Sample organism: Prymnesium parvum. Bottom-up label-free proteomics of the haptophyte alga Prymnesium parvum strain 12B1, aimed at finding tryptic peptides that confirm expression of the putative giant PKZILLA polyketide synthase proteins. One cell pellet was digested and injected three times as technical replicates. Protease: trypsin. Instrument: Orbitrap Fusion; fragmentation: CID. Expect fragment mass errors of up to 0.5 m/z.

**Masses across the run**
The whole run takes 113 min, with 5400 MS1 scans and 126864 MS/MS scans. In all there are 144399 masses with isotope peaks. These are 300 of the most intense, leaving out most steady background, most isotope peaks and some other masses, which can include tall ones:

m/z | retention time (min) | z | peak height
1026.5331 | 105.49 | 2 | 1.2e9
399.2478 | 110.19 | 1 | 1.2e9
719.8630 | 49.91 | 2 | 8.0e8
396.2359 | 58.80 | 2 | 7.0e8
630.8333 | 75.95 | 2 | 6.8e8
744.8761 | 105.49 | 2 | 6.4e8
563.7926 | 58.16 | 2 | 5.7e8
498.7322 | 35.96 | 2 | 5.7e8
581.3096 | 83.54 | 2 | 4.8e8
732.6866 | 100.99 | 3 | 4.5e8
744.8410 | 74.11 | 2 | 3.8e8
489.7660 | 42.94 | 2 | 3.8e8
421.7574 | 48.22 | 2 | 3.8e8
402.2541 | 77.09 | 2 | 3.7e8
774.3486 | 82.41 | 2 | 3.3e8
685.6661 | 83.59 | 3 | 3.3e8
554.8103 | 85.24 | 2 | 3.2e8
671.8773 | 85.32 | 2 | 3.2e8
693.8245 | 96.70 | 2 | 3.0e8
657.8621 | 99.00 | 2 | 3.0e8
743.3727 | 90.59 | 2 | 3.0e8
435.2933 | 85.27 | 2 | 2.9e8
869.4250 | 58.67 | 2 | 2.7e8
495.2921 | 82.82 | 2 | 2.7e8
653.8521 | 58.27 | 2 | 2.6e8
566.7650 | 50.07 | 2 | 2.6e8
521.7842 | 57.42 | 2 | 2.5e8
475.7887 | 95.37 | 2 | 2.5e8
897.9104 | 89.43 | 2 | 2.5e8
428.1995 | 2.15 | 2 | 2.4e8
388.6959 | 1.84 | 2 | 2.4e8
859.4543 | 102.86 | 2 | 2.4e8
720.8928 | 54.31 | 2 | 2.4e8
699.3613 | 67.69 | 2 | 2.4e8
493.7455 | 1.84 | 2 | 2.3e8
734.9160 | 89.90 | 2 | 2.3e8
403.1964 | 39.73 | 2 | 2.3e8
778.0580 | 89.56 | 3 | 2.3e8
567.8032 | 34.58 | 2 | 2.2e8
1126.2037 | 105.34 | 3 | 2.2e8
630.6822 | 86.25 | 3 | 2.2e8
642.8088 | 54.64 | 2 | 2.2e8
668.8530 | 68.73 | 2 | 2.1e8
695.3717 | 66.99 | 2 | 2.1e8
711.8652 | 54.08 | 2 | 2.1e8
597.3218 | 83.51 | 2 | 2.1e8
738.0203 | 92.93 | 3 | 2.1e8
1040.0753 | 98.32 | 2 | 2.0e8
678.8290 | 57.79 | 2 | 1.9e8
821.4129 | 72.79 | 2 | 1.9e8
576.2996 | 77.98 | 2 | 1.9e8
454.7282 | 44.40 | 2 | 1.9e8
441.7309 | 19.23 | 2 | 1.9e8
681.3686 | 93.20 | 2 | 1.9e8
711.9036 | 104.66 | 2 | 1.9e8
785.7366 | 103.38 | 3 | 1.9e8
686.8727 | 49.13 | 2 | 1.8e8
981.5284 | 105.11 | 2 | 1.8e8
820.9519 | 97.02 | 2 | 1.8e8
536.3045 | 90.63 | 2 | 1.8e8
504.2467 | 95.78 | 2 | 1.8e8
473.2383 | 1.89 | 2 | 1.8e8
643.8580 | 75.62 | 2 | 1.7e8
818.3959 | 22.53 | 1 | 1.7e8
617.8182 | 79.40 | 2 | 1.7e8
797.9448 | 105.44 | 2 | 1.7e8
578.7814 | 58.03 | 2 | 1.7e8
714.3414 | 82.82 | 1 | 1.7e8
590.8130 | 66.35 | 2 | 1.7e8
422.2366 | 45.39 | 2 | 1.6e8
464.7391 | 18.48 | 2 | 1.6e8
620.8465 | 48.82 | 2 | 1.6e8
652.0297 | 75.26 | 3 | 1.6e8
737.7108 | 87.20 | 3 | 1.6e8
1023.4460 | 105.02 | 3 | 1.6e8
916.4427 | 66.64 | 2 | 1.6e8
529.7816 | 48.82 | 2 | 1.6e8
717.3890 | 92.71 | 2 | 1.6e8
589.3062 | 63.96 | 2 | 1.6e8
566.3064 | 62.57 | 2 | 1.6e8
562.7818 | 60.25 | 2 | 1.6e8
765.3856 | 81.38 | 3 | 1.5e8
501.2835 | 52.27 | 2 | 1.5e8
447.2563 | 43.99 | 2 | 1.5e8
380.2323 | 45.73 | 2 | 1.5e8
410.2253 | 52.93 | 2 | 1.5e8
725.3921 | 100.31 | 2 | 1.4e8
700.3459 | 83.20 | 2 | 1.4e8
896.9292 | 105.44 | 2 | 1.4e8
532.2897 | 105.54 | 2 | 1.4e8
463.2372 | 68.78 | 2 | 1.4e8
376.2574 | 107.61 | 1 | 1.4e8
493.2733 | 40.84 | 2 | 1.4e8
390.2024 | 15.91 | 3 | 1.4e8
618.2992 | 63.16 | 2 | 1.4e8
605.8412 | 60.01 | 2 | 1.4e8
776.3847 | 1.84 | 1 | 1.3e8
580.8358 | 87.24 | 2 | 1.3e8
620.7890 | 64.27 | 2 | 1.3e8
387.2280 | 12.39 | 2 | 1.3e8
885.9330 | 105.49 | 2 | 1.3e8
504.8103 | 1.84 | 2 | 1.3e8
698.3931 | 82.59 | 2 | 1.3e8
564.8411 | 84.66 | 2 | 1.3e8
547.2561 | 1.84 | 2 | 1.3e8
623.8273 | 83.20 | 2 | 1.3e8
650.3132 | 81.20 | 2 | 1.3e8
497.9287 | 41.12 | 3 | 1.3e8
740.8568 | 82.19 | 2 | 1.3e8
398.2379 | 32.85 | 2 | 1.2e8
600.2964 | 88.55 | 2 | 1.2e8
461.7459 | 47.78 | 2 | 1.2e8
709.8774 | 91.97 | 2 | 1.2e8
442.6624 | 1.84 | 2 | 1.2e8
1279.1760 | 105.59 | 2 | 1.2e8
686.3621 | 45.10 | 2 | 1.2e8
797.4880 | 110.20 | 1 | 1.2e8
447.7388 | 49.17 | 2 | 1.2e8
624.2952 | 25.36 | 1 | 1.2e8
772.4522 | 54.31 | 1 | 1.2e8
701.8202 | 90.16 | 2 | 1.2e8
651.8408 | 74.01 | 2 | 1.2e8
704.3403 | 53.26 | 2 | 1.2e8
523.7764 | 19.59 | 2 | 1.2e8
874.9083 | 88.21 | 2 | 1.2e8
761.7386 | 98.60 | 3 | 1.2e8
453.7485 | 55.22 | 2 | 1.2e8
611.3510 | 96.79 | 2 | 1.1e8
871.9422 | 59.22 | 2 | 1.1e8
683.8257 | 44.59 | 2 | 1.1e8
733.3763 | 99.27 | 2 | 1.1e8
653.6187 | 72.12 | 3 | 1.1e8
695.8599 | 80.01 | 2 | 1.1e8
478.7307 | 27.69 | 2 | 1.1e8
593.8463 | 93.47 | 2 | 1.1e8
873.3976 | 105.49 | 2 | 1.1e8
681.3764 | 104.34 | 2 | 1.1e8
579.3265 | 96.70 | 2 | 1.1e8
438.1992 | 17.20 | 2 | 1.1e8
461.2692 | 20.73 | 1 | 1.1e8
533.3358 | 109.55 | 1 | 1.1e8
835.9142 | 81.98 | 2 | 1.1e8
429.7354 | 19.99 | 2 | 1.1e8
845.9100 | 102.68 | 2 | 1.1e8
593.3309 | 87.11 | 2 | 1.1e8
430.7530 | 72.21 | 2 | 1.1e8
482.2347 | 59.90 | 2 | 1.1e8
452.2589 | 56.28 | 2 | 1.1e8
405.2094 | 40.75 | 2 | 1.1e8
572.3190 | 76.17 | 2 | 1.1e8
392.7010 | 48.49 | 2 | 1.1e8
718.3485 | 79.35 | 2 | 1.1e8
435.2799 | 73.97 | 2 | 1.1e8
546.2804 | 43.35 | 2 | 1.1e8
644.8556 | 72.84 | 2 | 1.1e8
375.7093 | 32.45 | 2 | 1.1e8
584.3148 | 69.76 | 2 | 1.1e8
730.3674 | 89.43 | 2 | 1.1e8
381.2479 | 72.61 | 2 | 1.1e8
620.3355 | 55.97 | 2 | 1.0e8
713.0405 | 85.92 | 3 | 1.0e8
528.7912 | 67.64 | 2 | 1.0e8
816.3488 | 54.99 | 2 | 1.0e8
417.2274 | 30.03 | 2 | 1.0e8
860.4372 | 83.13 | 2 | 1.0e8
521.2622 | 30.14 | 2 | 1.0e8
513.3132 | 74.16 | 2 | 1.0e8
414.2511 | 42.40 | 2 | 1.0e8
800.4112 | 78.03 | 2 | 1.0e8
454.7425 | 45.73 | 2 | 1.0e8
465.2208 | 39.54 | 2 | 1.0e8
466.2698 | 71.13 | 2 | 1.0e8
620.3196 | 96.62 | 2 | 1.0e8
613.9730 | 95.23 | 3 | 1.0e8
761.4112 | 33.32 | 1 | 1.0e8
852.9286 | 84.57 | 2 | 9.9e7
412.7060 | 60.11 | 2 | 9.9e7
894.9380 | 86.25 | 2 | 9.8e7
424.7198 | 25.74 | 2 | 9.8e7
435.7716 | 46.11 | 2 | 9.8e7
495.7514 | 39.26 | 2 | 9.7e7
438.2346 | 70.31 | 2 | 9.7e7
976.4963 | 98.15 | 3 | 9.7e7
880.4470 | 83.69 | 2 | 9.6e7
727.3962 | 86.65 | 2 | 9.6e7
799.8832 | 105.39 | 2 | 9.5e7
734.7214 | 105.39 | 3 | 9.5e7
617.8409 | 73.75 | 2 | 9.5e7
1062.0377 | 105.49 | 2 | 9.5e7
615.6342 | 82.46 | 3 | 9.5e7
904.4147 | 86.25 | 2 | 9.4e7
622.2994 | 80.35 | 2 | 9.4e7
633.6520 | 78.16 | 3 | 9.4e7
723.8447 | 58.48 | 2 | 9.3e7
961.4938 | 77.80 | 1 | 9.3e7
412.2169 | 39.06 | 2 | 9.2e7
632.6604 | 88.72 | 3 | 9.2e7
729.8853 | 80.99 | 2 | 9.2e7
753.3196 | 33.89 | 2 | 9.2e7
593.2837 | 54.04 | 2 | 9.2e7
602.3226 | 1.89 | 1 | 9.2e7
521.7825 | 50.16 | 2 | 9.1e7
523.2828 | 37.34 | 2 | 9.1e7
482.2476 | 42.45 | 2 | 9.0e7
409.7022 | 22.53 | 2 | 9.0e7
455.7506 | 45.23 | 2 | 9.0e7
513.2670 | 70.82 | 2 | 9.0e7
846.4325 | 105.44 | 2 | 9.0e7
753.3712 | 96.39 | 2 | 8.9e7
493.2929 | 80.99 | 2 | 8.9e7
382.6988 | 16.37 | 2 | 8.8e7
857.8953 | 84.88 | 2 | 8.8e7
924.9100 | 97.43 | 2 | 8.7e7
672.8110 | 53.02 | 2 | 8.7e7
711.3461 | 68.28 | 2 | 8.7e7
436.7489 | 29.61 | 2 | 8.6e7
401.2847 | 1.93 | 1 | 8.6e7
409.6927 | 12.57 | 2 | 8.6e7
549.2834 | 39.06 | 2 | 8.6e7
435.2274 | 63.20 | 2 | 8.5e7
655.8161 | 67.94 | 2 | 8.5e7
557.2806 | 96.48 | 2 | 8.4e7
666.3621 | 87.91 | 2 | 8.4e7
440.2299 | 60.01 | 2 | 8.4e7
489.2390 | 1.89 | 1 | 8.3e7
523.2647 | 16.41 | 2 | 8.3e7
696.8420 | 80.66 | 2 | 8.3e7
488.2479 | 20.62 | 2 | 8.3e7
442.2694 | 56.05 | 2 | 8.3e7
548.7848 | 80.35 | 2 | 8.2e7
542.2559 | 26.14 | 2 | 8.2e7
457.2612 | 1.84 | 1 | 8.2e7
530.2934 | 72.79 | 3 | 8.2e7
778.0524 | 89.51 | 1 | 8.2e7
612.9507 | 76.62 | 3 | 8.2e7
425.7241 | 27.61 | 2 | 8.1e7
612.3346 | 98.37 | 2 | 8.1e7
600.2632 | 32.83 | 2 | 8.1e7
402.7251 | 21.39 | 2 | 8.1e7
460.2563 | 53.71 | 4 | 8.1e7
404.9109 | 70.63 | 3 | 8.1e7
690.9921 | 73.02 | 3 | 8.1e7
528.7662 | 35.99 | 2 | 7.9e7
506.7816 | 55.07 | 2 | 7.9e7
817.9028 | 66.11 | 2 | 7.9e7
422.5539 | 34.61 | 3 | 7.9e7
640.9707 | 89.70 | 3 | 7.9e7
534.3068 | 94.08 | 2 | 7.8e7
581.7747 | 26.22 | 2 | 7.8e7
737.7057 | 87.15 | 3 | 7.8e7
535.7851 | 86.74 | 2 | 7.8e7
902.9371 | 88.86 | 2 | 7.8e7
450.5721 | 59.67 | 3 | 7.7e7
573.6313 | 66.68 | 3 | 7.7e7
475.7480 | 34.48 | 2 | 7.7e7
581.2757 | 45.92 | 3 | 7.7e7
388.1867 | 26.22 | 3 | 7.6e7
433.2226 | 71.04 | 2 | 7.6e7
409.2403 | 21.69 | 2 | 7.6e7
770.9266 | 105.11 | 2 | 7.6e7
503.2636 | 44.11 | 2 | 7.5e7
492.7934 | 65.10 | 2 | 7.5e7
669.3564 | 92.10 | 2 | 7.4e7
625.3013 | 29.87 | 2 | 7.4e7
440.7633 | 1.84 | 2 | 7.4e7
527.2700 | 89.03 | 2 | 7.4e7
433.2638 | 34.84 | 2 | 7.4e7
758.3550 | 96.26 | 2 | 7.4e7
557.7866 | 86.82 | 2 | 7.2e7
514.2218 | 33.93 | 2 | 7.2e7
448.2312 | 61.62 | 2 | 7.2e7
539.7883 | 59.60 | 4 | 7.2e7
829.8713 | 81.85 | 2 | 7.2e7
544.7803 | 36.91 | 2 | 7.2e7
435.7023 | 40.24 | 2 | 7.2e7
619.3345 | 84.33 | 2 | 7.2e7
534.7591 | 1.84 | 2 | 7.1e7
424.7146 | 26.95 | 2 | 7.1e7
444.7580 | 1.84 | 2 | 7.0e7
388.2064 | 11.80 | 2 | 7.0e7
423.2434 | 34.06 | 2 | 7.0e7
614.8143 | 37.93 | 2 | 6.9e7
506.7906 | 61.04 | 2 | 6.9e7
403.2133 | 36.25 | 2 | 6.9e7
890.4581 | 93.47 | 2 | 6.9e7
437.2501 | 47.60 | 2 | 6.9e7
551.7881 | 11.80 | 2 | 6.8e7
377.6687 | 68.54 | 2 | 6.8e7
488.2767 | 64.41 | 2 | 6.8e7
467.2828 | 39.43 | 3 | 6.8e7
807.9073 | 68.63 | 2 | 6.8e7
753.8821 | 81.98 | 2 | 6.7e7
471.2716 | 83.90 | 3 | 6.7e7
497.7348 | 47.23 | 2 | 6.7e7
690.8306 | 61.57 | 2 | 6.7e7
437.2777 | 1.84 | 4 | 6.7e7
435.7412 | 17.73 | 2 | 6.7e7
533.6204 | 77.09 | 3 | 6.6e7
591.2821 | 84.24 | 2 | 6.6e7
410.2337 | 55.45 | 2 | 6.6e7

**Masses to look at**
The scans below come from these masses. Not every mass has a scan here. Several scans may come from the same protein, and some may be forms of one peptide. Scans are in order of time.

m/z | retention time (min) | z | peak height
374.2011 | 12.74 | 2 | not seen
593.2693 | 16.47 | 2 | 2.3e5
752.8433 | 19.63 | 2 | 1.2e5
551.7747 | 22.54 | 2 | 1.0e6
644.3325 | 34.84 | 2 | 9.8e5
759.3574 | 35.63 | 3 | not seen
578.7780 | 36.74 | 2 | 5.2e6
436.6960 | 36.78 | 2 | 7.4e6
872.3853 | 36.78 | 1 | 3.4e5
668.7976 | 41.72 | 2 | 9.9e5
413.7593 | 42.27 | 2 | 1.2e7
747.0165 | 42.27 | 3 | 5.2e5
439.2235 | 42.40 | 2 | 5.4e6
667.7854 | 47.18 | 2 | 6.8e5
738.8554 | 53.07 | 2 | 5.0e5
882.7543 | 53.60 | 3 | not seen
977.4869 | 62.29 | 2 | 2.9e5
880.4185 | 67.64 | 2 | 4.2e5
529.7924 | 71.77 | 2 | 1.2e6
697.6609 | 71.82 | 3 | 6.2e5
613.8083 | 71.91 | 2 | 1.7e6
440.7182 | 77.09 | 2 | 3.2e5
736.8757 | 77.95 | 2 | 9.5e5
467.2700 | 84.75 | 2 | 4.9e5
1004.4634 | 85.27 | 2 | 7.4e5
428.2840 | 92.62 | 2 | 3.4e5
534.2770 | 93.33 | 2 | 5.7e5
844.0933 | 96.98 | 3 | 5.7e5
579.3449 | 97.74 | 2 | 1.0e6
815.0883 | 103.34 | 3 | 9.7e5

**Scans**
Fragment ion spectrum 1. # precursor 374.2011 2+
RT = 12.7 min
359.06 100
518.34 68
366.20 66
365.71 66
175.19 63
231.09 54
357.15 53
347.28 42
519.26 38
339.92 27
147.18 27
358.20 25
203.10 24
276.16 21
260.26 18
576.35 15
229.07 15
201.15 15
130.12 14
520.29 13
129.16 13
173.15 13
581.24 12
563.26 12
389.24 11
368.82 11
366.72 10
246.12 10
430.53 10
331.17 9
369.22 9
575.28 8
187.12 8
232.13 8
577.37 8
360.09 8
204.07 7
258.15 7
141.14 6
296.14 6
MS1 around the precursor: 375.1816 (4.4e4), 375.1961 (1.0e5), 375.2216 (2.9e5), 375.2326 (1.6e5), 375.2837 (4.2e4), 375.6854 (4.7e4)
Fragment matches: nothing assigned
First choice: unknown

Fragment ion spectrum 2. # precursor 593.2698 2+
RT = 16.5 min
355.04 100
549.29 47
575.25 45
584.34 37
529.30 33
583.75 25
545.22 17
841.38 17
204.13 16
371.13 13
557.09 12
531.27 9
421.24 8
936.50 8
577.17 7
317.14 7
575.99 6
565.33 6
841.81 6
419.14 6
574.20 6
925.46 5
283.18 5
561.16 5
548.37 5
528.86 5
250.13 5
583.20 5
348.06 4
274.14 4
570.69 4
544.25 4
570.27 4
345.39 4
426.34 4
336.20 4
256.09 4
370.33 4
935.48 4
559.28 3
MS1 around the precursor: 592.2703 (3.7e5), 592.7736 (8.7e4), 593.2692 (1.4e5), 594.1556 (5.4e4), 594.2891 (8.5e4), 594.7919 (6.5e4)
Fragment matches: 841.38 is y8, 421.24 is y8^2, 274.14 is b3 +GTD, 925.46 is b10, 256.09 is b3-18, 317.14 is a4, 584.34 is parent-18^2
First choice: GTDAPPEDAANK
Estimated probability: 0.90
Source protein: Uncharacterized protein (AB1Y20_006723, A0AB34J1H6)

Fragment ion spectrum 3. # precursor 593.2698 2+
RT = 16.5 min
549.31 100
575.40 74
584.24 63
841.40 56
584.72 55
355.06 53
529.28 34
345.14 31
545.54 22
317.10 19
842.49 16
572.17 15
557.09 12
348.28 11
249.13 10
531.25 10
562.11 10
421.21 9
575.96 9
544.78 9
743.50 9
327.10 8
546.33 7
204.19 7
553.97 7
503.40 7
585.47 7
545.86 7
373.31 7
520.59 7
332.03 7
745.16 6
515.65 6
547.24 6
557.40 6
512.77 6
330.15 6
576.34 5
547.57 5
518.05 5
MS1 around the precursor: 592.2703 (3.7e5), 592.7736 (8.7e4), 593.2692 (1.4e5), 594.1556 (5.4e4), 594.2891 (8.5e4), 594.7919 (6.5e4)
Fragment matches: 332.03 is y3 +ANK, 841.40 is y8, 421.21 is y8^2, 345.14 is b4, 327.10 is b4-18, 317.10 is a4, 584.24 is parent-18^2, 842.49 is y8 isotope
First choice: GTDAPPEDAANK
Estimated probability: 0.90
Source protein: Uncharacterized protein (AB1Y20_006723, A0AB34J1H6)

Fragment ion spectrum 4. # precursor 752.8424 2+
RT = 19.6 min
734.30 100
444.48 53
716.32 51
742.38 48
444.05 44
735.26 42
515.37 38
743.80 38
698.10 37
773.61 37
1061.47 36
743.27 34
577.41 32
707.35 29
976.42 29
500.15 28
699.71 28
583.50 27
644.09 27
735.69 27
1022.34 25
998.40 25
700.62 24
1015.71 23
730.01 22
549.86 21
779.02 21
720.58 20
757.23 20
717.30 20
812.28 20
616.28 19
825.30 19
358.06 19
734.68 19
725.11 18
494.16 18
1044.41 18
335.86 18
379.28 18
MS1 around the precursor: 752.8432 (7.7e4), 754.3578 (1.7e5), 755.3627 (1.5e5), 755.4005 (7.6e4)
Fragment matches: 444.48 is y4, 515.37 is y5 +A, 773.61 is y7 +EE, 1015.71 is y9 +NQ, 1061.47 is b10, 1044.41 is b10-17, 743.80 is parent-18^2
First choice: TASTENQEEAPTAR
Estimated probability: 0.90
Source protein: Lysosomal dipeptide transporter MFSD1 (AB1Y20_020257, A0AB34JWU7)

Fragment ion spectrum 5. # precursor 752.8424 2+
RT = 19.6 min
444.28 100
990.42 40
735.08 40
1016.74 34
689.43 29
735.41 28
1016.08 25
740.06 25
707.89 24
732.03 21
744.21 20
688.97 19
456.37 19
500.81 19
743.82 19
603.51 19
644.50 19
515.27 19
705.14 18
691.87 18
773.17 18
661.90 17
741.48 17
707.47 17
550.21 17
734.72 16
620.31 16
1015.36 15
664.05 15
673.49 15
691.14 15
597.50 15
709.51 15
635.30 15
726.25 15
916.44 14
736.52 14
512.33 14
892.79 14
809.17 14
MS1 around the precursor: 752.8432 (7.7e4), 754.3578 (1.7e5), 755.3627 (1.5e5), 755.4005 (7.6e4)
The same precursor as scan 4 and at about the same time. The peaks in common include that scan's y4, y5 and y9.
Fragment matches: 444.28 is y4, 515.27 is y5 +A, 644.50 is y6 +E, 1015.36 is y9 +NQE, 990.42 is b9, 743.82 is parent-18^2
First choice: TASTENQEEAPTAR
Estimated probability: 0.90
Source protein: Lysosomal dipeptide transporter MFSD1 (AB1Y20_020257, A0AB34JWU7)

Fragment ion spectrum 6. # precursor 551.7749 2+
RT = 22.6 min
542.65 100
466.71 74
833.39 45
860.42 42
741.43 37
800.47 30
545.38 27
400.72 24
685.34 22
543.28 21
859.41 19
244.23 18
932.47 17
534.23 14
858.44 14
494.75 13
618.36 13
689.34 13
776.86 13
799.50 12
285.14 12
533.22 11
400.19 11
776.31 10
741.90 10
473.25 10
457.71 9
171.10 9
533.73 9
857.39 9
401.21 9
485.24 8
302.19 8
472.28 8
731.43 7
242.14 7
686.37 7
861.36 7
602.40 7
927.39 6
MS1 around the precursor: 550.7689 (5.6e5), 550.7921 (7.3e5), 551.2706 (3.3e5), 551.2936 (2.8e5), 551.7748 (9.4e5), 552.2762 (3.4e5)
Fragment matches: 618.36 is y5, 689.34 is y6 +A, 776.31 is y7 +S, 833.39 is y8 +G, 932.47 is y9 +V, 466.71 is y9^2, 171.10 is b2 +AV, 485.24 is b6, 857.39 is b9 +ENE, 472.28 is y4-17, 242.14 is a3, 542.65 is parent-18^2
First choice: AVVGSAENEAR
Estimated probability: 0.99
Source protein: ubiquitinyl hydrolase 1 (AB1Y20_007714, A0AB34IVU8)

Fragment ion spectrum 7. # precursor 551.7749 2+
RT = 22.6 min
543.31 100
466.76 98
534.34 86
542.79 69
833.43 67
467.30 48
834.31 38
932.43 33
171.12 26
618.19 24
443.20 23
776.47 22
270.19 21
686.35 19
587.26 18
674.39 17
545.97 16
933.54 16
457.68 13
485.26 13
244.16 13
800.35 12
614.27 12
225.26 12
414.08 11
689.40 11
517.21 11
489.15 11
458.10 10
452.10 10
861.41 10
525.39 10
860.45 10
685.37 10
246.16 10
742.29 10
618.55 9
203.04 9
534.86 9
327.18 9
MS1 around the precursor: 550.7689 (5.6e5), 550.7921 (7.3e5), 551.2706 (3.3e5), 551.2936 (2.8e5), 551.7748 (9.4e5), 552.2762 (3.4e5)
The same precursor as scan 6 and at about the same time. Shared peaks include that scan's b2, b6, y5, y6, y7, y8, y9 and y9^2.
Fragment matches: 246.16 is y2 +AR, 489.15 is y4 +NE, 618.19 is y5 +E, 689.40 is y6 +A, 776.47 is y7 +S, 833.43 is y8 +G, 932.43 is y9 +V, 466.76 is y9^2, 171.12 is b2 +AV, 270.19 is b3 +V, 327.18 is b4 +G, 485.26 is b6 +SA, 614.27 is b7 +E, 542.79 is parent-18^2, 834.31 is y8 isotope, 933.54 is y9 isotope
First choice: AVVGSAENEAR
Estimated probability: 0.99
Source protein: ubiquitinyl hydrolase 1 (AB1Y20_007714, A0AB34IVU8)

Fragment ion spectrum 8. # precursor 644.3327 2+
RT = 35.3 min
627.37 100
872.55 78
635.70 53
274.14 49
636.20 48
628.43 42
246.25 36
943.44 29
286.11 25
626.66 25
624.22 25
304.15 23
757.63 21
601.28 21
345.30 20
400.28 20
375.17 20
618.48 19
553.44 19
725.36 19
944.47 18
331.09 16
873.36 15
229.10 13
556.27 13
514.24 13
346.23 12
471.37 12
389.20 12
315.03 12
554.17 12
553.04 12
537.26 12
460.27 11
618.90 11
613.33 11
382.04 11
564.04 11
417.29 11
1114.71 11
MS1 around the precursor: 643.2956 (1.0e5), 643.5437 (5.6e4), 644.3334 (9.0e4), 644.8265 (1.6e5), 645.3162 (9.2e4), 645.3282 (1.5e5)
Fragment matches: nothing assigned
First choice: unknown

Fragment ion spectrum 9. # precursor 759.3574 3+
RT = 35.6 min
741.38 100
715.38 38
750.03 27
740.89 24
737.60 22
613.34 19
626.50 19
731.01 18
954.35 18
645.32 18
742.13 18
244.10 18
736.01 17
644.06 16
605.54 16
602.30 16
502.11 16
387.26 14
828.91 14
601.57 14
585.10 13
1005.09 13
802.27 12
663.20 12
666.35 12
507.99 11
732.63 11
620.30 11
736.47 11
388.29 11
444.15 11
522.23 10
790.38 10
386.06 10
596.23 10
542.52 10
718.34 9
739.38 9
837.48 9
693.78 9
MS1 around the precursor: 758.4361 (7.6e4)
Fragment matches: nothing assigned
First choice: no reliable match

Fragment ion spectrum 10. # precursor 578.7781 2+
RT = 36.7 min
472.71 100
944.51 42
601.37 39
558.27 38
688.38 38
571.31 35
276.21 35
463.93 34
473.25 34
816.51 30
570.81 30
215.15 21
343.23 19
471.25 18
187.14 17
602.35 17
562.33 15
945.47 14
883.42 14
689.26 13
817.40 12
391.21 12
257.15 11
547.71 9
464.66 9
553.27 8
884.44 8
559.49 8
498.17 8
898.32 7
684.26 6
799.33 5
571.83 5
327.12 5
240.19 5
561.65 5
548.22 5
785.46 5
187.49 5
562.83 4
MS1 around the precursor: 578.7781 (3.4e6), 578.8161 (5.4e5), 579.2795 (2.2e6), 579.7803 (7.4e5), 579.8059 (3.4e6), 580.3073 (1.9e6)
Fragment matches: nothing assigned
First choice: no reliable match

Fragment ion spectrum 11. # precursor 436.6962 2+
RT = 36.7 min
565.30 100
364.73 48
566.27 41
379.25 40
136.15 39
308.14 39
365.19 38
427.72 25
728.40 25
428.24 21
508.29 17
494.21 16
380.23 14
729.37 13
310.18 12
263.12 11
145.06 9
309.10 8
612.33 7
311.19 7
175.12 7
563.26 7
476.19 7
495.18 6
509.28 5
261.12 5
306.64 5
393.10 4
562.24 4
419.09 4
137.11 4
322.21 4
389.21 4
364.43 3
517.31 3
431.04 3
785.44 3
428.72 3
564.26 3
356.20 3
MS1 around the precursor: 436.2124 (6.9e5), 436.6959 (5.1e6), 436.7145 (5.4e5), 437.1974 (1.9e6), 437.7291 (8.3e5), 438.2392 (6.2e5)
Fragment matches: 175.12 is y1 +R, 322.21 is y2 +F, 379.25 is y3 +G, 508.29 is y4 +E, 565.30 is y5 +G, 728.40 is y6 +Y, 364.73 is y6^2, 785.44 is y7 +G, 145.06 is b2 +SG, 308.14 is b3 +Y, 365.19 is b4 +G, 494.21 is b5 +E, 476.19 is b5-18, 427.72 is parent-18^2, 136.15 is imm. Y, 380.23 is y3 isotope, 495.18 is b5 isotope, 509.28 is y4 isotope, 566.27 is y5 isotope, 729.37 is y6 isotope
First choice: SGYGEGFR
Estimated probability: 0.99
Source protein: Small COPII coat GTPase SAR1 (AB1Y20_008458, A0AB34IT72)

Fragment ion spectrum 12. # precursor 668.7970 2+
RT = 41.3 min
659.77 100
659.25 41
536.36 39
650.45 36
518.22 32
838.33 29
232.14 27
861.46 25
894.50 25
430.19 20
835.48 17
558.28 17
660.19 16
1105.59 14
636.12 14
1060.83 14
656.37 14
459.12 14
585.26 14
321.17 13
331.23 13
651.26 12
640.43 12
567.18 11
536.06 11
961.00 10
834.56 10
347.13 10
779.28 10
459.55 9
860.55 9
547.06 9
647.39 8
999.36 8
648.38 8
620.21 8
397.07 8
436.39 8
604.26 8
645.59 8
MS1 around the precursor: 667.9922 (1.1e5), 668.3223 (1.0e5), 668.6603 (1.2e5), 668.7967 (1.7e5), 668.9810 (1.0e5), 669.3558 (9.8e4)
Fragment matches: 232.14 is y2 +GR, 331.23 is y3 +V, 861.46 is y7, 604.26 is y10^2 +M[Oxidation]AQ, 636.12 is b5, 1105.59 is b9, 459.12 is b4-17 or y4, 659.77 is parent-18^2
First choice: EM[Oxidation]AQC[Carbamidomethyl]LEQVGR
Estimated probability: 0.99
Source protein: Formin-like protein (AB1Y20_000433, A0AB34K8I5)

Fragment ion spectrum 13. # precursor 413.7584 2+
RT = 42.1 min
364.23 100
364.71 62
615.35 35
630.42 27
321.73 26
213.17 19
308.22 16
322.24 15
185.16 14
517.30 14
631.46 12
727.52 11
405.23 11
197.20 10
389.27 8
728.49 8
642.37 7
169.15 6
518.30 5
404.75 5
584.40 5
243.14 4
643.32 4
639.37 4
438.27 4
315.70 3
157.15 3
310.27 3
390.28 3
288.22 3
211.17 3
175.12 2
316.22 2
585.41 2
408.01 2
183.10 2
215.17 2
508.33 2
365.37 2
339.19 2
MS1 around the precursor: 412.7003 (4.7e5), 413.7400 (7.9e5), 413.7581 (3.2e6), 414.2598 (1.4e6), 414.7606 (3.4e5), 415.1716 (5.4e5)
Fragment matches: 175.12 is y1 +R, 288.22 is y2 +L, 389.27 is y3 +T, 517.30 is y5 +GA, 213.17 is b2 +IV, 310.27 is b3 +P, 438.27 is b5 +GA, 157.15 is y1-18, 185.16 is a2, 404.75 is parent-18^2, 390.28 is y3 isotope, 518.30 is y5 isotope
First choice: IVPGATLR
Estimated probability: 0.90
Source protein: Cation-transporting ATPase (AB1Y20_008177, A0AB34ISX1)

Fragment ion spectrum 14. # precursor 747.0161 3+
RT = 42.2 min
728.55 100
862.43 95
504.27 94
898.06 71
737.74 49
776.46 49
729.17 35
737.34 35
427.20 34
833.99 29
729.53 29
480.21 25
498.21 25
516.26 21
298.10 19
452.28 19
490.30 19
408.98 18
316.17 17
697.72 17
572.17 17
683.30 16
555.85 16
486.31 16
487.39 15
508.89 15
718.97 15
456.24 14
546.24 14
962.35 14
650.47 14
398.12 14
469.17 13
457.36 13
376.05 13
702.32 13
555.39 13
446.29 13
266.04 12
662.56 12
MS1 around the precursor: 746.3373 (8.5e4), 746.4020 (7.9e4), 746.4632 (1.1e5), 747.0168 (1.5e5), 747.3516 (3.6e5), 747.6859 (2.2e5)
Fragment matches: 683.30 is y13^2, 456.24 is y13^3, 718.97 is y14^2 +A, 776.46 is y15^2 +D, 833.99 is y16^2 +D, 898.06 is y18^2 +AG, 962.35 is y19^2 +E, 316.17 is b3 +EGE, 516.26 is b5 +EA, 298.10 is b3-18, 427.20 is b4-18, 498.21 is b5-18
First choice: EGEEAGDDAAQAAGPKPQLQEK
Estimated probability: 0.90
Source protein: ubiquitinyl hydrolase 1 (AB1Y20_007714, A0AB34IVU8)

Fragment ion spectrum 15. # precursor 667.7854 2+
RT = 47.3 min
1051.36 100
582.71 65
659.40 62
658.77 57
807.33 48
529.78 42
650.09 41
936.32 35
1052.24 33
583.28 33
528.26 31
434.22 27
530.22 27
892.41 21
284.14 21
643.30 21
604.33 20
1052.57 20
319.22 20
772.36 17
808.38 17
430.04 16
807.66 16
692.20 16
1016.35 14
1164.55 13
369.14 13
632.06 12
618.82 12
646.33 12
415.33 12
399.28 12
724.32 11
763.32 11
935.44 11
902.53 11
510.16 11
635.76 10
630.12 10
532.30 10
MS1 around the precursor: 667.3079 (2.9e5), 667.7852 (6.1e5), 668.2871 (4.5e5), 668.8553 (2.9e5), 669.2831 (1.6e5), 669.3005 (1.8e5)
Fragment matches: 319.22 is y3 +GSR, 434.22 is y4 +D, 692.20 is y6 +EE, 807.33 is y7 +D, 936.32 is y8 +E, 1051.36 is y9 +D, 1164.55 is y10 +I, 582.71 is y10^2, 284.14 is b3 +GLI, 399.28 is b4 +D, 528.26 is b5 +E, 643.30 is b6 +D, 772.36 is b7 +E, 1016.35 is b9 +ED, 510.16 is b5-18, 658.77 is parent-18^2, 1052.24 is y9 isotope
First choice: GLIDEDEEDGSR
Estimated probability: 0.99
Source protein: UDP-galactose transporter (AB1Y20_021720, A0AB34JMD2)

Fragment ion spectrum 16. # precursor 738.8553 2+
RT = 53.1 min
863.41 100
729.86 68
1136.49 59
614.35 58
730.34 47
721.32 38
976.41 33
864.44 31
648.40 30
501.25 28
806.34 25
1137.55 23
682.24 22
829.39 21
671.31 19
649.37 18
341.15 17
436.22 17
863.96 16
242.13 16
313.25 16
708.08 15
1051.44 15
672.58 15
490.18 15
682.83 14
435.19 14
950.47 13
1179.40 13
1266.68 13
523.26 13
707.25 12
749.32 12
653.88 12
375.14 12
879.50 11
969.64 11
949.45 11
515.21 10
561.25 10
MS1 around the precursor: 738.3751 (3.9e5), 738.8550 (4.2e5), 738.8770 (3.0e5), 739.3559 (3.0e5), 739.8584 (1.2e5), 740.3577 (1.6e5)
Fragment matches: 375.14 is y3 +EAR, 490.18 is y4 +D, 561.25 is y5 +A, 648.40 is y6 +S, 749.32 is y7 +T, 806.34 is y8 +G, 863.41 is y9 +G, 976.41 is y10 +I, 1136.49 is y11 +C[Carbamidomethyl], 653.88 is y13^2 +AV, 242.13 is b3 +AVA, 341.15 is b4 +V, 501.25 is b5 +C[Carbamidomethyl], 614.35 is b6 +I, 671.31 is b7 +G, 829.39 is b9 +GT, 313.25 is a4, 729.86 is parent-18^2, 1137.55 is y11 isotope
First choice: AVAVC[Carbamidomethyl]IGGTSADEAR
Estimated probability: 0.99
Source protein: Uroporphyrinogen-III synthase (AB1Y20_010809, A0AB34ISV9)

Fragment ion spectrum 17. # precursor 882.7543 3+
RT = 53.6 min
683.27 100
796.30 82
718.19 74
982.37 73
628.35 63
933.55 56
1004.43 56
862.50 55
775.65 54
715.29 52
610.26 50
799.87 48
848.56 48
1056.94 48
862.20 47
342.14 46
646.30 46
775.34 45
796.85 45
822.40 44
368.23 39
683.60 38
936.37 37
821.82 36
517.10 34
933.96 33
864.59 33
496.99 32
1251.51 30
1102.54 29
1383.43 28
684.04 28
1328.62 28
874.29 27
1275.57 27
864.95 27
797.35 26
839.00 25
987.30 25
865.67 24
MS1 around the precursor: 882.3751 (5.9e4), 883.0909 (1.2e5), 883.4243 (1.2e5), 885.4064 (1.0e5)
Fragment matches: 718.19 is y6, 775.34 is y7 +G, 862.50 is y8 +S, 933.55 is y9 +A, 1004.43 is y10 +A, 933.96 is y19^2, 982.37 is y20^2 +P, 683.27 is b7, 342.14 is b7^2, 1328.62 is b13, 822.40 is b17^2, 936.37 is b20^2 +AAS, 987.30 is y10-17
First choice: SVEKPAAPPPPQEGGEAAASGGDLEER
Estimated probability: 0.90
Source protein: RNA helicase (AB1Y20_012862, A0AB34IJT3)

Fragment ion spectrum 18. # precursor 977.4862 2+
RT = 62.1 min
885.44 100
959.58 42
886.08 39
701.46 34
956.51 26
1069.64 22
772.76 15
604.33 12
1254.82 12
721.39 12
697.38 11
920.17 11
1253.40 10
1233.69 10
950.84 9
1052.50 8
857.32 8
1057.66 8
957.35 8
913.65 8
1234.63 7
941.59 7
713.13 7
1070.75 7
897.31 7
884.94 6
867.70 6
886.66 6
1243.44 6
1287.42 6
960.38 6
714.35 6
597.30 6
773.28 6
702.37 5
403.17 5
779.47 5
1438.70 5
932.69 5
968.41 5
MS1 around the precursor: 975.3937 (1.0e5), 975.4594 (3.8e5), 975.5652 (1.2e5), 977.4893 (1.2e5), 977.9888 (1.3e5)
Fragment matches: 604.33 is y6, 701.46 is y7 +P, 885.44 is y9 +PS, 956.51 is y10 +A, 1057.66 is y11 +T, 1287.42 is y13 +DD, 897.31 is b9, 1069.64 is b11 +TA, 1253.40 is b13 +PS, 1052.50 is b11-17, 968.41 is parent-18^2, 702.37 is y7 isotope, 957.35 is y10 isotope, 1070.75 is b11 isotope
First choice: ALPANSIDDTAPSPP[Oxidation]GTSVK
Estimated probability: 0.35
Other possibilities: something unlisted (confidence 0.65)
Source protein: Formin-like protein (AB1Y20_000433, A0AB34K8I5), if the peptide is right

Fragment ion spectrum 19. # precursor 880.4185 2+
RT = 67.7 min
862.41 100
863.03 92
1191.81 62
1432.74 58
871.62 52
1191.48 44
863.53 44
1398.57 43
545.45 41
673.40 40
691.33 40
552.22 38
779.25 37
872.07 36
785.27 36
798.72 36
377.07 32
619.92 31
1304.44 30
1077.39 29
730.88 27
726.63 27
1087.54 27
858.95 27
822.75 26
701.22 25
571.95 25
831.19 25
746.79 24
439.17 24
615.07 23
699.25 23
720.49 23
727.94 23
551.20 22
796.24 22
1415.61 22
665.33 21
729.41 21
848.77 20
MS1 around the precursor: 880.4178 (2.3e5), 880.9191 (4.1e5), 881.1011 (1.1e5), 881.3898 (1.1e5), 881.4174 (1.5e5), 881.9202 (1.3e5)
Fragment matches: 545.45 is y5, 673.40 is y6 +Q, 831.19 is y8 +GT, 1077.39 is y10 +DM, 1191.81 is y11 +N, 1304.44 is y12 +L, 1432.74 is y14 +GA, 1087.54 is b12, 1415.61 is b15 +QEA, 439.17 is b6-17, 551.20 is b7-18, 552.22 is b7-17, 665.33 is b8-18, 871.62 is parent-18^2
First choice: NGGVGALNDMGTQEAAVR
Estimated probability: 0.99
Source protein: ubiquitinyl hydrolase 1 (AB1Y20_007714, A0AB34IVU8)

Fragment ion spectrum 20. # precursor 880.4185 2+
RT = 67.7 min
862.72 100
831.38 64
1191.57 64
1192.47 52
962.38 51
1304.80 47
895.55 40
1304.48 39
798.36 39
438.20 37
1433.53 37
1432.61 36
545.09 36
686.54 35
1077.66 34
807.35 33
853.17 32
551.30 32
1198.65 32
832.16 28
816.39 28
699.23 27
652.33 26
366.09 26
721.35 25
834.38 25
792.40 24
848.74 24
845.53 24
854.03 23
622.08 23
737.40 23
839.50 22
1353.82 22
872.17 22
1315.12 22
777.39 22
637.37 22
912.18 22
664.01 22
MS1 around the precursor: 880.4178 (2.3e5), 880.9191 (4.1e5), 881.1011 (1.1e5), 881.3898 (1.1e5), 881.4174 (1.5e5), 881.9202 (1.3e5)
The same precursor as scan 19 and at about the same time. Shared peaks include scan 19's y5, y8, y10, y11, y12 and y14.
Fragment matches: 545.09 is y5, 831.38 is y8 +GTQ, 962.38 is y9 +M, 1077.66 is y10 +D, 1191.57 is y11 +N, 1304.80 is y12 +L, 1432.61 is y14 +GA, 798.36 is b9, 438.20 is b6-18, 551.30 is b7-18, 872.17 is parent-17^2, 1192.47 is y11 isotope, 1433.53 is y14 isotope
First choice: NGGVGALNDMGTQEAAVR
Estimated probability: 0.90
Source protein: ubiquitinyl hydrolase 1 (AB1Y20_007714, A0AB34IVU8)

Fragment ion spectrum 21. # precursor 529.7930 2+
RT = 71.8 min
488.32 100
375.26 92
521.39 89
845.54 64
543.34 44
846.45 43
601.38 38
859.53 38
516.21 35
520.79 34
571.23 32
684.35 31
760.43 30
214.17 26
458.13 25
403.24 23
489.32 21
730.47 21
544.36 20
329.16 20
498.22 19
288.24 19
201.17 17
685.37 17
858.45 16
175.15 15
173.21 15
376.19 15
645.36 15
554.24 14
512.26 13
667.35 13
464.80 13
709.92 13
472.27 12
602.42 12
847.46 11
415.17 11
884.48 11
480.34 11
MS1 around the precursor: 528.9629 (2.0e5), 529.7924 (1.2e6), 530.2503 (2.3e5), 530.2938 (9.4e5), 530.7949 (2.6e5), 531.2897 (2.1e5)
Fragment matches: 175.15 is y1 +R, 288.24 is y2 +I, 375.26 is y3 +S, 488.32 is y4 +L, 601.38 is y5 +I, 730.47 is y6 +E, 845.54 is y7 +D, 480.34 is y8^2 +N, 214.17 is b2 +VN, 329.16 is b3 +D, 458.13 is b4 +E, 571.23 is b5 +I, 684.35 is b6 +L, 884.48 is b8 +SI, 554.24 is b5-17, 667.35 is b6-17, 520.79 is parent-18^2, 376.19 is y3 isotope, 489.32 is y4 isotope, 602.42 is y5 isotope, 685.37 is b6 isotope, 846.45 is y7 isotope
First choice: VNDEILSIR
Estimated probability: 0.99
Source protein: Phospholipase B-like (AB1Y20_021928, A0AB34JFR3)

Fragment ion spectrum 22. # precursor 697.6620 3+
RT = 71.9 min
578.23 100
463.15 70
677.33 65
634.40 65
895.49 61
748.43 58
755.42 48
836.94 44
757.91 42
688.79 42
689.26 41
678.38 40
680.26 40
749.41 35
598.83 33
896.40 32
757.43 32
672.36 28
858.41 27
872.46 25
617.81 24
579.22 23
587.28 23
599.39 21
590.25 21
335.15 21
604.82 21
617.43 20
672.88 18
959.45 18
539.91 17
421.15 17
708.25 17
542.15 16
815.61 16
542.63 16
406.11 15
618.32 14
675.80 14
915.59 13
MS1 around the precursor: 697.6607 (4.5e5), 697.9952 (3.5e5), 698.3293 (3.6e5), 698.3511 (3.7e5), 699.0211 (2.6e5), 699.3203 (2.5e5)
Fragment matches: 335.15 is y2 +C[Carbamidomethyl]R, 406.11 is y3 +A, 463.15 is y4 +G, 578.23 is y5 +D, 677.33 is y6 +V, 748.43 is y7 +A, 895.49 is y8 +F, 617.43 is y11^2 +PQL, 858.41 is b7, 542.15 is b9^2 +PQ, 598.83 is b10^2 +L, 672.36 is b11^2 +F, 708.25 is b12^2 +A, 757.43 is b13^2 +V, 579.22 is y5 isotope, 749.41 is y7 isotope, 896.40 is y8 isotope
First choice: QVKDEEEPQLFAVDGAC[Carbamidomethyl]R
Estimated probability: 0.99
Source protein: Rieske domain-containing protein (AB1Y20_017551, A0AB34JMI4)

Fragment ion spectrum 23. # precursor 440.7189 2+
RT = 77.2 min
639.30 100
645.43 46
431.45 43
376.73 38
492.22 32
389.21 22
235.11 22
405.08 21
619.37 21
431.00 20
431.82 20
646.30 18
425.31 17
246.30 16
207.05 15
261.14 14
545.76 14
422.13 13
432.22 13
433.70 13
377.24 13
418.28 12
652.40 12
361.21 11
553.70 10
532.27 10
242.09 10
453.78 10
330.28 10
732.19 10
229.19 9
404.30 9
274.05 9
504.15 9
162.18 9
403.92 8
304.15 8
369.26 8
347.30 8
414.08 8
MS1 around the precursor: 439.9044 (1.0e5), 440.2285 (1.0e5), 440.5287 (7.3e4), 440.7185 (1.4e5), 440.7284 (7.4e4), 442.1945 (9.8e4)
Fragment matches: 246.30 is y2 +AR, 377.24 is y3 +M, 492.22 is y4 +D, 639.30 is y5 +F, 376.73 is y6^2 +I, 242.09 is b3 +AGI, 389.21 is b4 +F, 504.15 is b5 +D, 431.45 is parent-18^2
First choice: AGIFDMAR
Estimated probability: 0.99
Source protein: Uncharacterized protein (AB1Y20_006723, A0AB34J1H6)

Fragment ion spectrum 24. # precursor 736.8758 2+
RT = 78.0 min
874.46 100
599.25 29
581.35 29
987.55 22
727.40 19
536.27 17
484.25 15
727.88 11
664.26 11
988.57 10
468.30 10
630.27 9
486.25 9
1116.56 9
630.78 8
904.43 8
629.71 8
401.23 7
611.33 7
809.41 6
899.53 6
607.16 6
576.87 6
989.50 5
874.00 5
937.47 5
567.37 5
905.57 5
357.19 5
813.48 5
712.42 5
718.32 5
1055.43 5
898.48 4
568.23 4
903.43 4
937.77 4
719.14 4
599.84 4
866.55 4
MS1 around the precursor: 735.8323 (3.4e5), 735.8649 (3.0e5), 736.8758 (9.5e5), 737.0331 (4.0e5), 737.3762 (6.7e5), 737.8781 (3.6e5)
Fragment matches: 536.27 is y5, 607.16 is y6 +A, 664.26 is y7 +G, 874.46 is y9 +PL, 987.55 is y10 +L, 1116.56 is y11 +E, 630.27 is y13^2 +AA, 357.19 is b4, 486.25 is b5 +E, 599.25 is b6 +L, 809.41 is b8 +PL, 866.55 is b9 +G, 937.47 is b10 +A, 468.30 is b5-18, 581.35 is b6-18, 727.88 is parent-18^2, 988.57 is y10 isotope
First choice: TLAAELPLGAGGSC[Carbamidomethyl]R
Estimated probability: 0.99
Source protein: Uroporphyrinogen-III synthase (AB1Y20_010809, A0AB34ISV9)

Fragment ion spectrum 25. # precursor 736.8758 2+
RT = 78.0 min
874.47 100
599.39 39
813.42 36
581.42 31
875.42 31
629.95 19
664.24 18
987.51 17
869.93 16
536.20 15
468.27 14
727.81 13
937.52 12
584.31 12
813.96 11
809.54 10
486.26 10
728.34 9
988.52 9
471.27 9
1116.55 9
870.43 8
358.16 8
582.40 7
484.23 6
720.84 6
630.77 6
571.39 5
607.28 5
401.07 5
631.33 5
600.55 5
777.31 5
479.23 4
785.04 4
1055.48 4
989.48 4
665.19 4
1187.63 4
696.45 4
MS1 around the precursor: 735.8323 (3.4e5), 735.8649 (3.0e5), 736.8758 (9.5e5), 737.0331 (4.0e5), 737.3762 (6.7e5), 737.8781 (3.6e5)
The same precursor as scan 24 and at about the same time. The peaks in common include scan 24's b10, y5, y6, y7, y9, y10, y11 and y13^2.
Fragment matches: 479.23 is y4, 536.20 is y5 +G, 607.28 is y6 +A, 664.24 is y7 +G, 777.31 is y8 +L, 874.47 is y9 +P, 987.51 is y10 +L, 1116.55 is y11 +E, 1187.63 is y12 +A, 629.95 is y13^2 +A, 486.26 is b5, 599.39 is b6 +L, 696.45 is b7 +P, 809.54 is b8 +L, 937.52 is b10 +GA, 468.27 is b5-18, 581.42 is b6-18, 571.39 is a6, 727.81 is parent-18^2, 582.40 is b6-18 isotope, 600.55 is b6 isotope, 665.19 is y7 isotope, 875.42 is y9 isotope, 988.52 is y10 isotope
First choice: TLAAELPLGAGGSC[Carbamidomethyl]R
Estimated probability: 0.99
Source protein: Uroporphyrinogen-III synthase (AB1Y20_010809, A0AB34ISV9)

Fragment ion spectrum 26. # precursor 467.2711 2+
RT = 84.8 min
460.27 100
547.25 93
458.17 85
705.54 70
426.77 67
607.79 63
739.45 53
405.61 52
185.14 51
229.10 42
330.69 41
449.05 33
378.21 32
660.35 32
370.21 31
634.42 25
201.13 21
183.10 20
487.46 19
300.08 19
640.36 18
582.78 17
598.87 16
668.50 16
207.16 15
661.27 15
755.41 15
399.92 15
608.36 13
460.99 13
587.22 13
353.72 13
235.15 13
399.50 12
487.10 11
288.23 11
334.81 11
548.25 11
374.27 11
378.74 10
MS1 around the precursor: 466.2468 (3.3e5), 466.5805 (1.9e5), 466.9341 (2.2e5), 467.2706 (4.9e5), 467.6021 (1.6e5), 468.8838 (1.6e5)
Fragment matches: 374.27 is y3 +NLK, 487.46 is y4 +L, 634.42 is y5 +F, 705.54 is y6 +A, 229.10 is b2 +LD, 300.08 is b3 +A, 201.13 is a2, 458.17 is parent-18^2
First choice: LDAFLNLK
Estimated probability: 0.70
Other possibilities: something unlisted (confidence 0.30)
Source protein: ubiquitinyl hydrolase 1 (AB1Y20_007714, A0AB34IVU8), if the peptide is right

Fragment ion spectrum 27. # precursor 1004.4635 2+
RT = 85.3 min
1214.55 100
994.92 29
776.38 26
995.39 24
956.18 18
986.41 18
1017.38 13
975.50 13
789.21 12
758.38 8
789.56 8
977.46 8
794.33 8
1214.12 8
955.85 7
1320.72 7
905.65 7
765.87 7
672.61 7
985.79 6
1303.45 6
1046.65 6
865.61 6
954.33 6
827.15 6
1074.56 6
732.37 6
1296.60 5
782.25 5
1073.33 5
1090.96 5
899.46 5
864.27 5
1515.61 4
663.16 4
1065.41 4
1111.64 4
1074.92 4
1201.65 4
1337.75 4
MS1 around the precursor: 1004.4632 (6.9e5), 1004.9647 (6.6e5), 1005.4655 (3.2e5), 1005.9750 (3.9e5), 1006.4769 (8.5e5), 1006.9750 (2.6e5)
Fragment matches: 732.37 is y6, 789.21 is y7 +G, 975.50 is y8 +W, 1046.65 is y9 +A, 1214.55 is y11 +PA, 1515.61 is y14 +TTV, 758.38 is y14^2, 794.33 is b7, 1296.60 is y12-17, 776.38 is b7-18, 1201.65 is b11-18, 995.39 is parent-18^2
First choice: IDTYTTVPAAWGPSDEER
Estimated probability: 0.90
Source protein: Uroporphyrinogen-III synthase (AB1Y20_010809, A0AB34ISV9)

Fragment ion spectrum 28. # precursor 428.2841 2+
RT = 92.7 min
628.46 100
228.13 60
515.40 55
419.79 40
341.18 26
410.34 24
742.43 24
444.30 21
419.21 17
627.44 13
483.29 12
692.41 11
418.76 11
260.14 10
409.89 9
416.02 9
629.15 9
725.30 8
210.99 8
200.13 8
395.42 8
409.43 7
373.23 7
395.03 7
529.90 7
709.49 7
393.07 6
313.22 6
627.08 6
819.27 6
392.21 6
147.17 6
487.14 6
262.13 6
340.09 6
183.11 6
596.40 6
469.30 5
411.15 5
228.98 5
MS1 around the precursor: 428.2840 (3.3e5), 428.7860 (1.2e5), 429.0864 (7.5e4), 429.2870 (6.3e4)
Fragment matches: 147.17 is y1 +K, 260.14 is y2 +I, 373.23 is y3 +L, 444.30 is y4 +A, 515.40 is y5 +A, 628.46 is y6 +L, 742.43 is y7 +N, 228.13 is b2 +LN, 341.18 is b3 +L, 483.29 is b5 +AA, 596.40 is b6 +L, 709.49 is b7 +I, 210.99 is b2-17, 692.41 is b7-17, 200.13 is a2, 313.22 is a3, 419.21 is parent-18^2
First choice: LNLAALIK
Estimated probability: 0.99
Source protein: AB hydrolase-1 domain-containing protein (AB1Y20_004391, A0AB34IW86)

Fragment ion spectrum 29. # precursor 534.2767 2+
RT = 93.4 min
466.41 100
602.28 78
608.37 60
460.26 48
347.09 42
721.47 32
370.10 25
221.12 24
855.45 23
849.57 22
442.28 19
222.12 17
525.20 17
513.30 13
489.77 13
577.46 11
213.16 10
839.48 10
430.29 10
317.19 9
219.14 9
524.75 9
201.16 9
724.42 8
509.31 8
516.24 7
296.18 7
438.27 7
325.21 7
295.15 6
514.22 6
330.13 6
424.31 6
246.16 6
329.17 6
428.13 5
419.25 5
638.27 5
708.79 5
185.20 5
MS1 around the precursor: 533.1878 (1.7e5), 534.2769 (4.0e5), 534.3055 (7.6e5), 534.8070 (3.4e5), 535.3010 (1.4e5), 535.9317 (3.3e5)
Fragment matches: 246.16 is y2 +AR, 317.19 is y3 +A, 430.29 is y4 +L, 577.46 is y5 +F, 724.42 is y6 +F, 839.48 is y7 +D, 638.27 is b5, 201.16 is a2, 525.20 is parent-18^2
First choice: LDDFFLAAR
Estimated probability: 0.90
Source protein: Methyltransferase FkbM domain-containing protein (AB1Y20_008330, A0AB34IV59)

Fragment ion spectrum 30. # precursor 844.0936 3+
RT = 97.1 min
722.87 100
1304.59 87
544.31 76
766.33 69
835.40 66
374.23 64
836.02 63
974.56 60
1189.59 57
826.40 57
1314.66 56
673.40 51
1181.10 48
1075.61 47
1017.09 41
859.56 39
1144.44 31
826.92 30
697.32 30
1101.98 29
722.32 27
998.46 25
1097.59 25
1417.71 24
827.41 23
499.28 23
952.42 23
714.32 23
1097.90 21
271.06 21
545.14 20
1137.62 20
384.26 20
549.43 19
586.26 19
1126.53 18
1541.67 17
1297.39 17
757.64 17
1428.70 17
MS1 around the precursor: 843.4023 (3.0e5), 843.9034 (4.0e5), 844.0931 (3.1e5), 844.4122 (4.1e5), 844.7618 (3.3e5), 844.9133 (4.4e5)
Fragment matches: 586.26 is y5, 1314.66 is y11, 952.42 is y16^2, 1101.98 is y19^2 +GLE, 499.28 is b6, 826.40 is b9-18, 722.32 is y12^2 or b14^2
First choice: VASAGLEESEDQILKDQMLQVAR
Estimated probability: 0.90
Source protein: ubiquitinyl hydrolase 1 (AB1Y20_007714, A0AB34IVU8)

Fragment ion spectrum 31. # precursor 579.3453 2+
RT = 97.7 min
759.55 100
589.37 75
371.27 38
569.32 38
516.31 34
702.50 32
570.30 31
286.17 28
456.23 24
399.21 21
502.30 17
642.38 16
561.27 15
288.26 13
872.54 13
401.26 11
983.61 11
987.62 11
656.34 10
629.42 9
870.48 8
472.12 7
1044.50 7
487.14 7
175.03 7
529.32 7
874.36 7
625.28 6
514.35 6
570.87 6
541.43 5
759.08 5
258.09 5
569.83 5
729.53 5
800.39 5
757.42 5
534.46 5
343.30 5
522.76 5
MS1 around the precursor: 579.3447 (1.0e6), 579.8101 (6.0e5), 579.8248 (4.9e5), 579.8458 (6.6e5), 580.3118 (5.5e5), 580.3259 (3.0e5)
Fragment matches: 175.03 is y1 +R, 288.26 is y2 +I, 401.26 is y3 +L, 502.30 is y4 +T, 589.37 is y5 +S, 702.50 is y6 +L, 759.55 is y7 +G, 872.54 is y8 +L, 987.62 is y9 +D, 1044.50 is y10 +G, 522.76 is y10^2, 286.17 is b3 +IGD, 399.21 is b4 +L, 456.23 is b5 +G, 569.32 is b6 +L, 656.34 is b7 +S, 757.42 is b8 +T, 870.48 is b9 +L, 983.61 is b10 +I, 258.09 is a3, 371.27 is y7-18^2 or a4
First choice: IGDLGLSTLIR
Estimated probability: 0.99
Source protein: Protein kinase domain-containing protein (AB1Y20_016639, A0AB34IDD4)

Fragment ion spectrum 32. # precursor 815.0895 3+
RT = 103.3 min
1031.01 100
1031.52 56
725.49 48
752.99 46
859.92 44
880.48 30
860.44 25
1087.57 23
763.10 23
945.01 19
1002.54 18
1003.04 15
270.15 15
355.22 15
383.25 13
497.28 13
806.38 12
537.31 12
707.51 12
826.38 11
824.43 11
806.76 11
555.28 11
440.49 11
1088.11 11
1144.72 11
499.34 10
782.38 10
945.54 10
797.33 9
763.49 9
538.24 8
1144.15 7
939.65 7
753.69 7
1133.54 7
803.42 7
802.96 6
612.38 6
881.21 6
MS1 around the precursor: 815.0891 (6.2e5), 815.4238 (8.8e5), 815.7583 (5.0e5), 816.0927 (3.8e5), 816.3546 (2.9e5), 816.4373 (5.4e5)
Fragment matches: 880.48 is y8, 752.99 is y13^2, 859.92 is y15^2 +VD, 945.01 is y17^2 +GL, 1002.54 is y18^2 +D, 1031.01 is y19^2 +G, 1087.57 is y20^2 +I, 1144.15 is y21^2 +L, 763.10 is y21^3, 270.15 is b3 +GVL, 383.25 is b4 +I, 555.28 is b6 +GD, 612.38 is b7 +G, 824.43 is b9 +LV, 939.65 is b10 +D, 782.38 is b15^2, 537.31 is b6-18, 806.38 is b9-18, 355.22 is a4, 725.49 is b8 or y20^3
First choice: GVLIGDGLVDPVHQYPSYPAFAK
Estimated probability: 0.90
Source protein: Carboxypeptidase (AB1Y20_018389, A0AB34JS41)

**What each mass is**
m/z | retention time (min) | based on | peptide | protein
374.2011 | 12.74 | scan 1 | unassigned | -
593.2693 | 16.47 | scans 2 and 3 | GTDAPPEDAANK | Uncharacterized protein (A0AB34J1H6)
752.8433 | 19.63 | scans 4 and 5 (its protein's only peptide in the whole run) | TASTENQEEAPTAR | Lysosomal dipeptide transporter MFSD1 (A0AB34JWU7) (rests on one peptide)
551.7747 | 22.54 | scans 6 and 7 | AVVGSAENEAR | ubiquitinyl hydrolase 1 (A0AB34IVU8)
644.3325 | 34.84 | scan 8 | unassigned | -
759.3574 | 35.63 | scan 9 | unassigned | -
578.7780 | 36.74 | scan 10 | unassigned | -
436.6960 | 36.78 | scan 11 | SGYGEGFR | Small COPII coat GTPase SAR1 (A0AB34IT72)
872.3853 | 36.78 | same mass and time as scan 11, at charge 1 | SGYGEGFR | Small COPII coat GTPase SAR1 (A0AB34IT72)
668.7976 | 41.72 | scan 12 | EM[Oxidation]AQC[Carbamidomethyl]LEQVGR | Formin-like protein (A0AB34K8I5)
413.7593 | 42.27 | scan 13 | IVPGATLR | Cation-transporting ATPase (A0AB34ISX1)
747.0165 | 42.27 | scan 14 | EGEEAGDDAAQAAGPKPQLQEK | ubiquitinyl hydrolase 1 (A0AB34IVU8)
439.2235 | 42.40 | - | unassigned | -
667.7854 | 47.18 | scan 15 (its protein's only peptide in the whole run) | GLIDEDEEDGSR | UDP-galactose transporter (A0AB34JMD2) (rests on one peptide)
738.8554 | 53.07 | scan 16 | AVAVC[Carbamidomethyl]IGGTSADEAR | Uroporphyrinogen-III synthase (A0AB34ISV9)
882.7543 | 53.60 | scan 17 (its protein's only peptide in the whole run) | SVEKPAAPPPPQEGGEAAASGGDLEER | RNA helicase (A0AB34IJT3) (rests on one peptide)
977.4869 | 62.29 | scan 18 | ALPANSIDDTAPSPP[Oxidation]GTSVK (only a guess) | Formin-like protein (A0AB34K8I5), if the peptide is right
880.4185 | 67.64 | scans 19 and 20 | NGGVGALNDMGTQEAAVR | ubiquitinyl hydrolase 1 (A0AB34IVU8)
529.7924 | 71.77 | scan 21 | VNDEILSIR | Phospholipase B-like (A0AB34JFR3)
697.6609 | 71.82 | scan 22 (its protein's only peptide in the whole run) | QVKDEEEPQLFAVDGAC[Carbamidomethyl]R | Rieske domain-containing protein (A0AB34JMI4) (rests on one peptide)
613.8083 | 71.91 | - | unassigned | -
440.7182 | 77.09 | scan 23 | AGIFDMAR | Uncharacterized protein (A0AB34J1H6)
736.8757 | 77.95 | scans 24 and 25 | TLAAELPLGAGGSC[Carbamidomethyl]R | Uroporphyrinogen-III synthase (A0AB34ISV9)
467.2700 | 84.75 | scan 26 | LDAFLNLK (uncertain) | ubiquitinyl hydrolase 1 (A0AB34IVU8), if the peptide is right
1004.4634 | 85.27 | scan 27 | IDTYTTVPAAWGPSDEER | Uroporphyrinogen-III synthase (A0AB34ISV9)
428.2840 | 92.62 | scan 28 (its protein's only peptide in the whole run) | LNLAALIK | AB hydrolase-1 domain-containing protein (A0AB34IW86) (rests on one peptide)
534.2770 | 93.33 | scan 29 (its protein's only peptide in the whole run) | LDDFFLAAR | Methyltransferase FkbM domain-containing protein (A0AB34IV59) (rests on one peptide)
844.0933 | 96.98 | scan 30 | VASAGLEESEDQILKDQMLQVAR | ubiquitinyl hydrolase 1 (A0AB34IVU8)
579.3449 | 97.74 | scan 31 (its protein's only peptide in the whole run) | IGDLGLSTLIR | Protein kinase domain-containing protein (A0AB34IDD4) (rests on one peptide)
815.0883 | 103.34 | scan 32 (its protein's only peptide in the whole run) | GVLIGDGLVDPVHQYPSYPAFAK | Carboxypeptidase (A0AB34JS41) (rests on one peptide)

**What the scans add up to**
- Scans 2, 3 and 23: 2 peptides of Uncharacterized protein (AB1Y20_006723, A0AB34J1H6). These scans cover residues 727-738 and 1020-1027 of its 1670 residues.
- Scans 6, 7, 14, 19, 20 and 30: 4 peptides of ubiquitinyl hydrolase 1 (AB1Y20_007714, A0AB34IVU8). These scans cover residues 223-240, 284-305, 2970-2980 and 4619-4641 of its 5739 residues. Scan 26 may belong here too.
- Scans 16, 24, 25 and 27: 3 peptides of Uroporphyrinogen-III synthase (AB1Y20_010809, A0AB34ISV9). These scans cover residues 148-162, 189-206 and 232-246 of its 274 residues.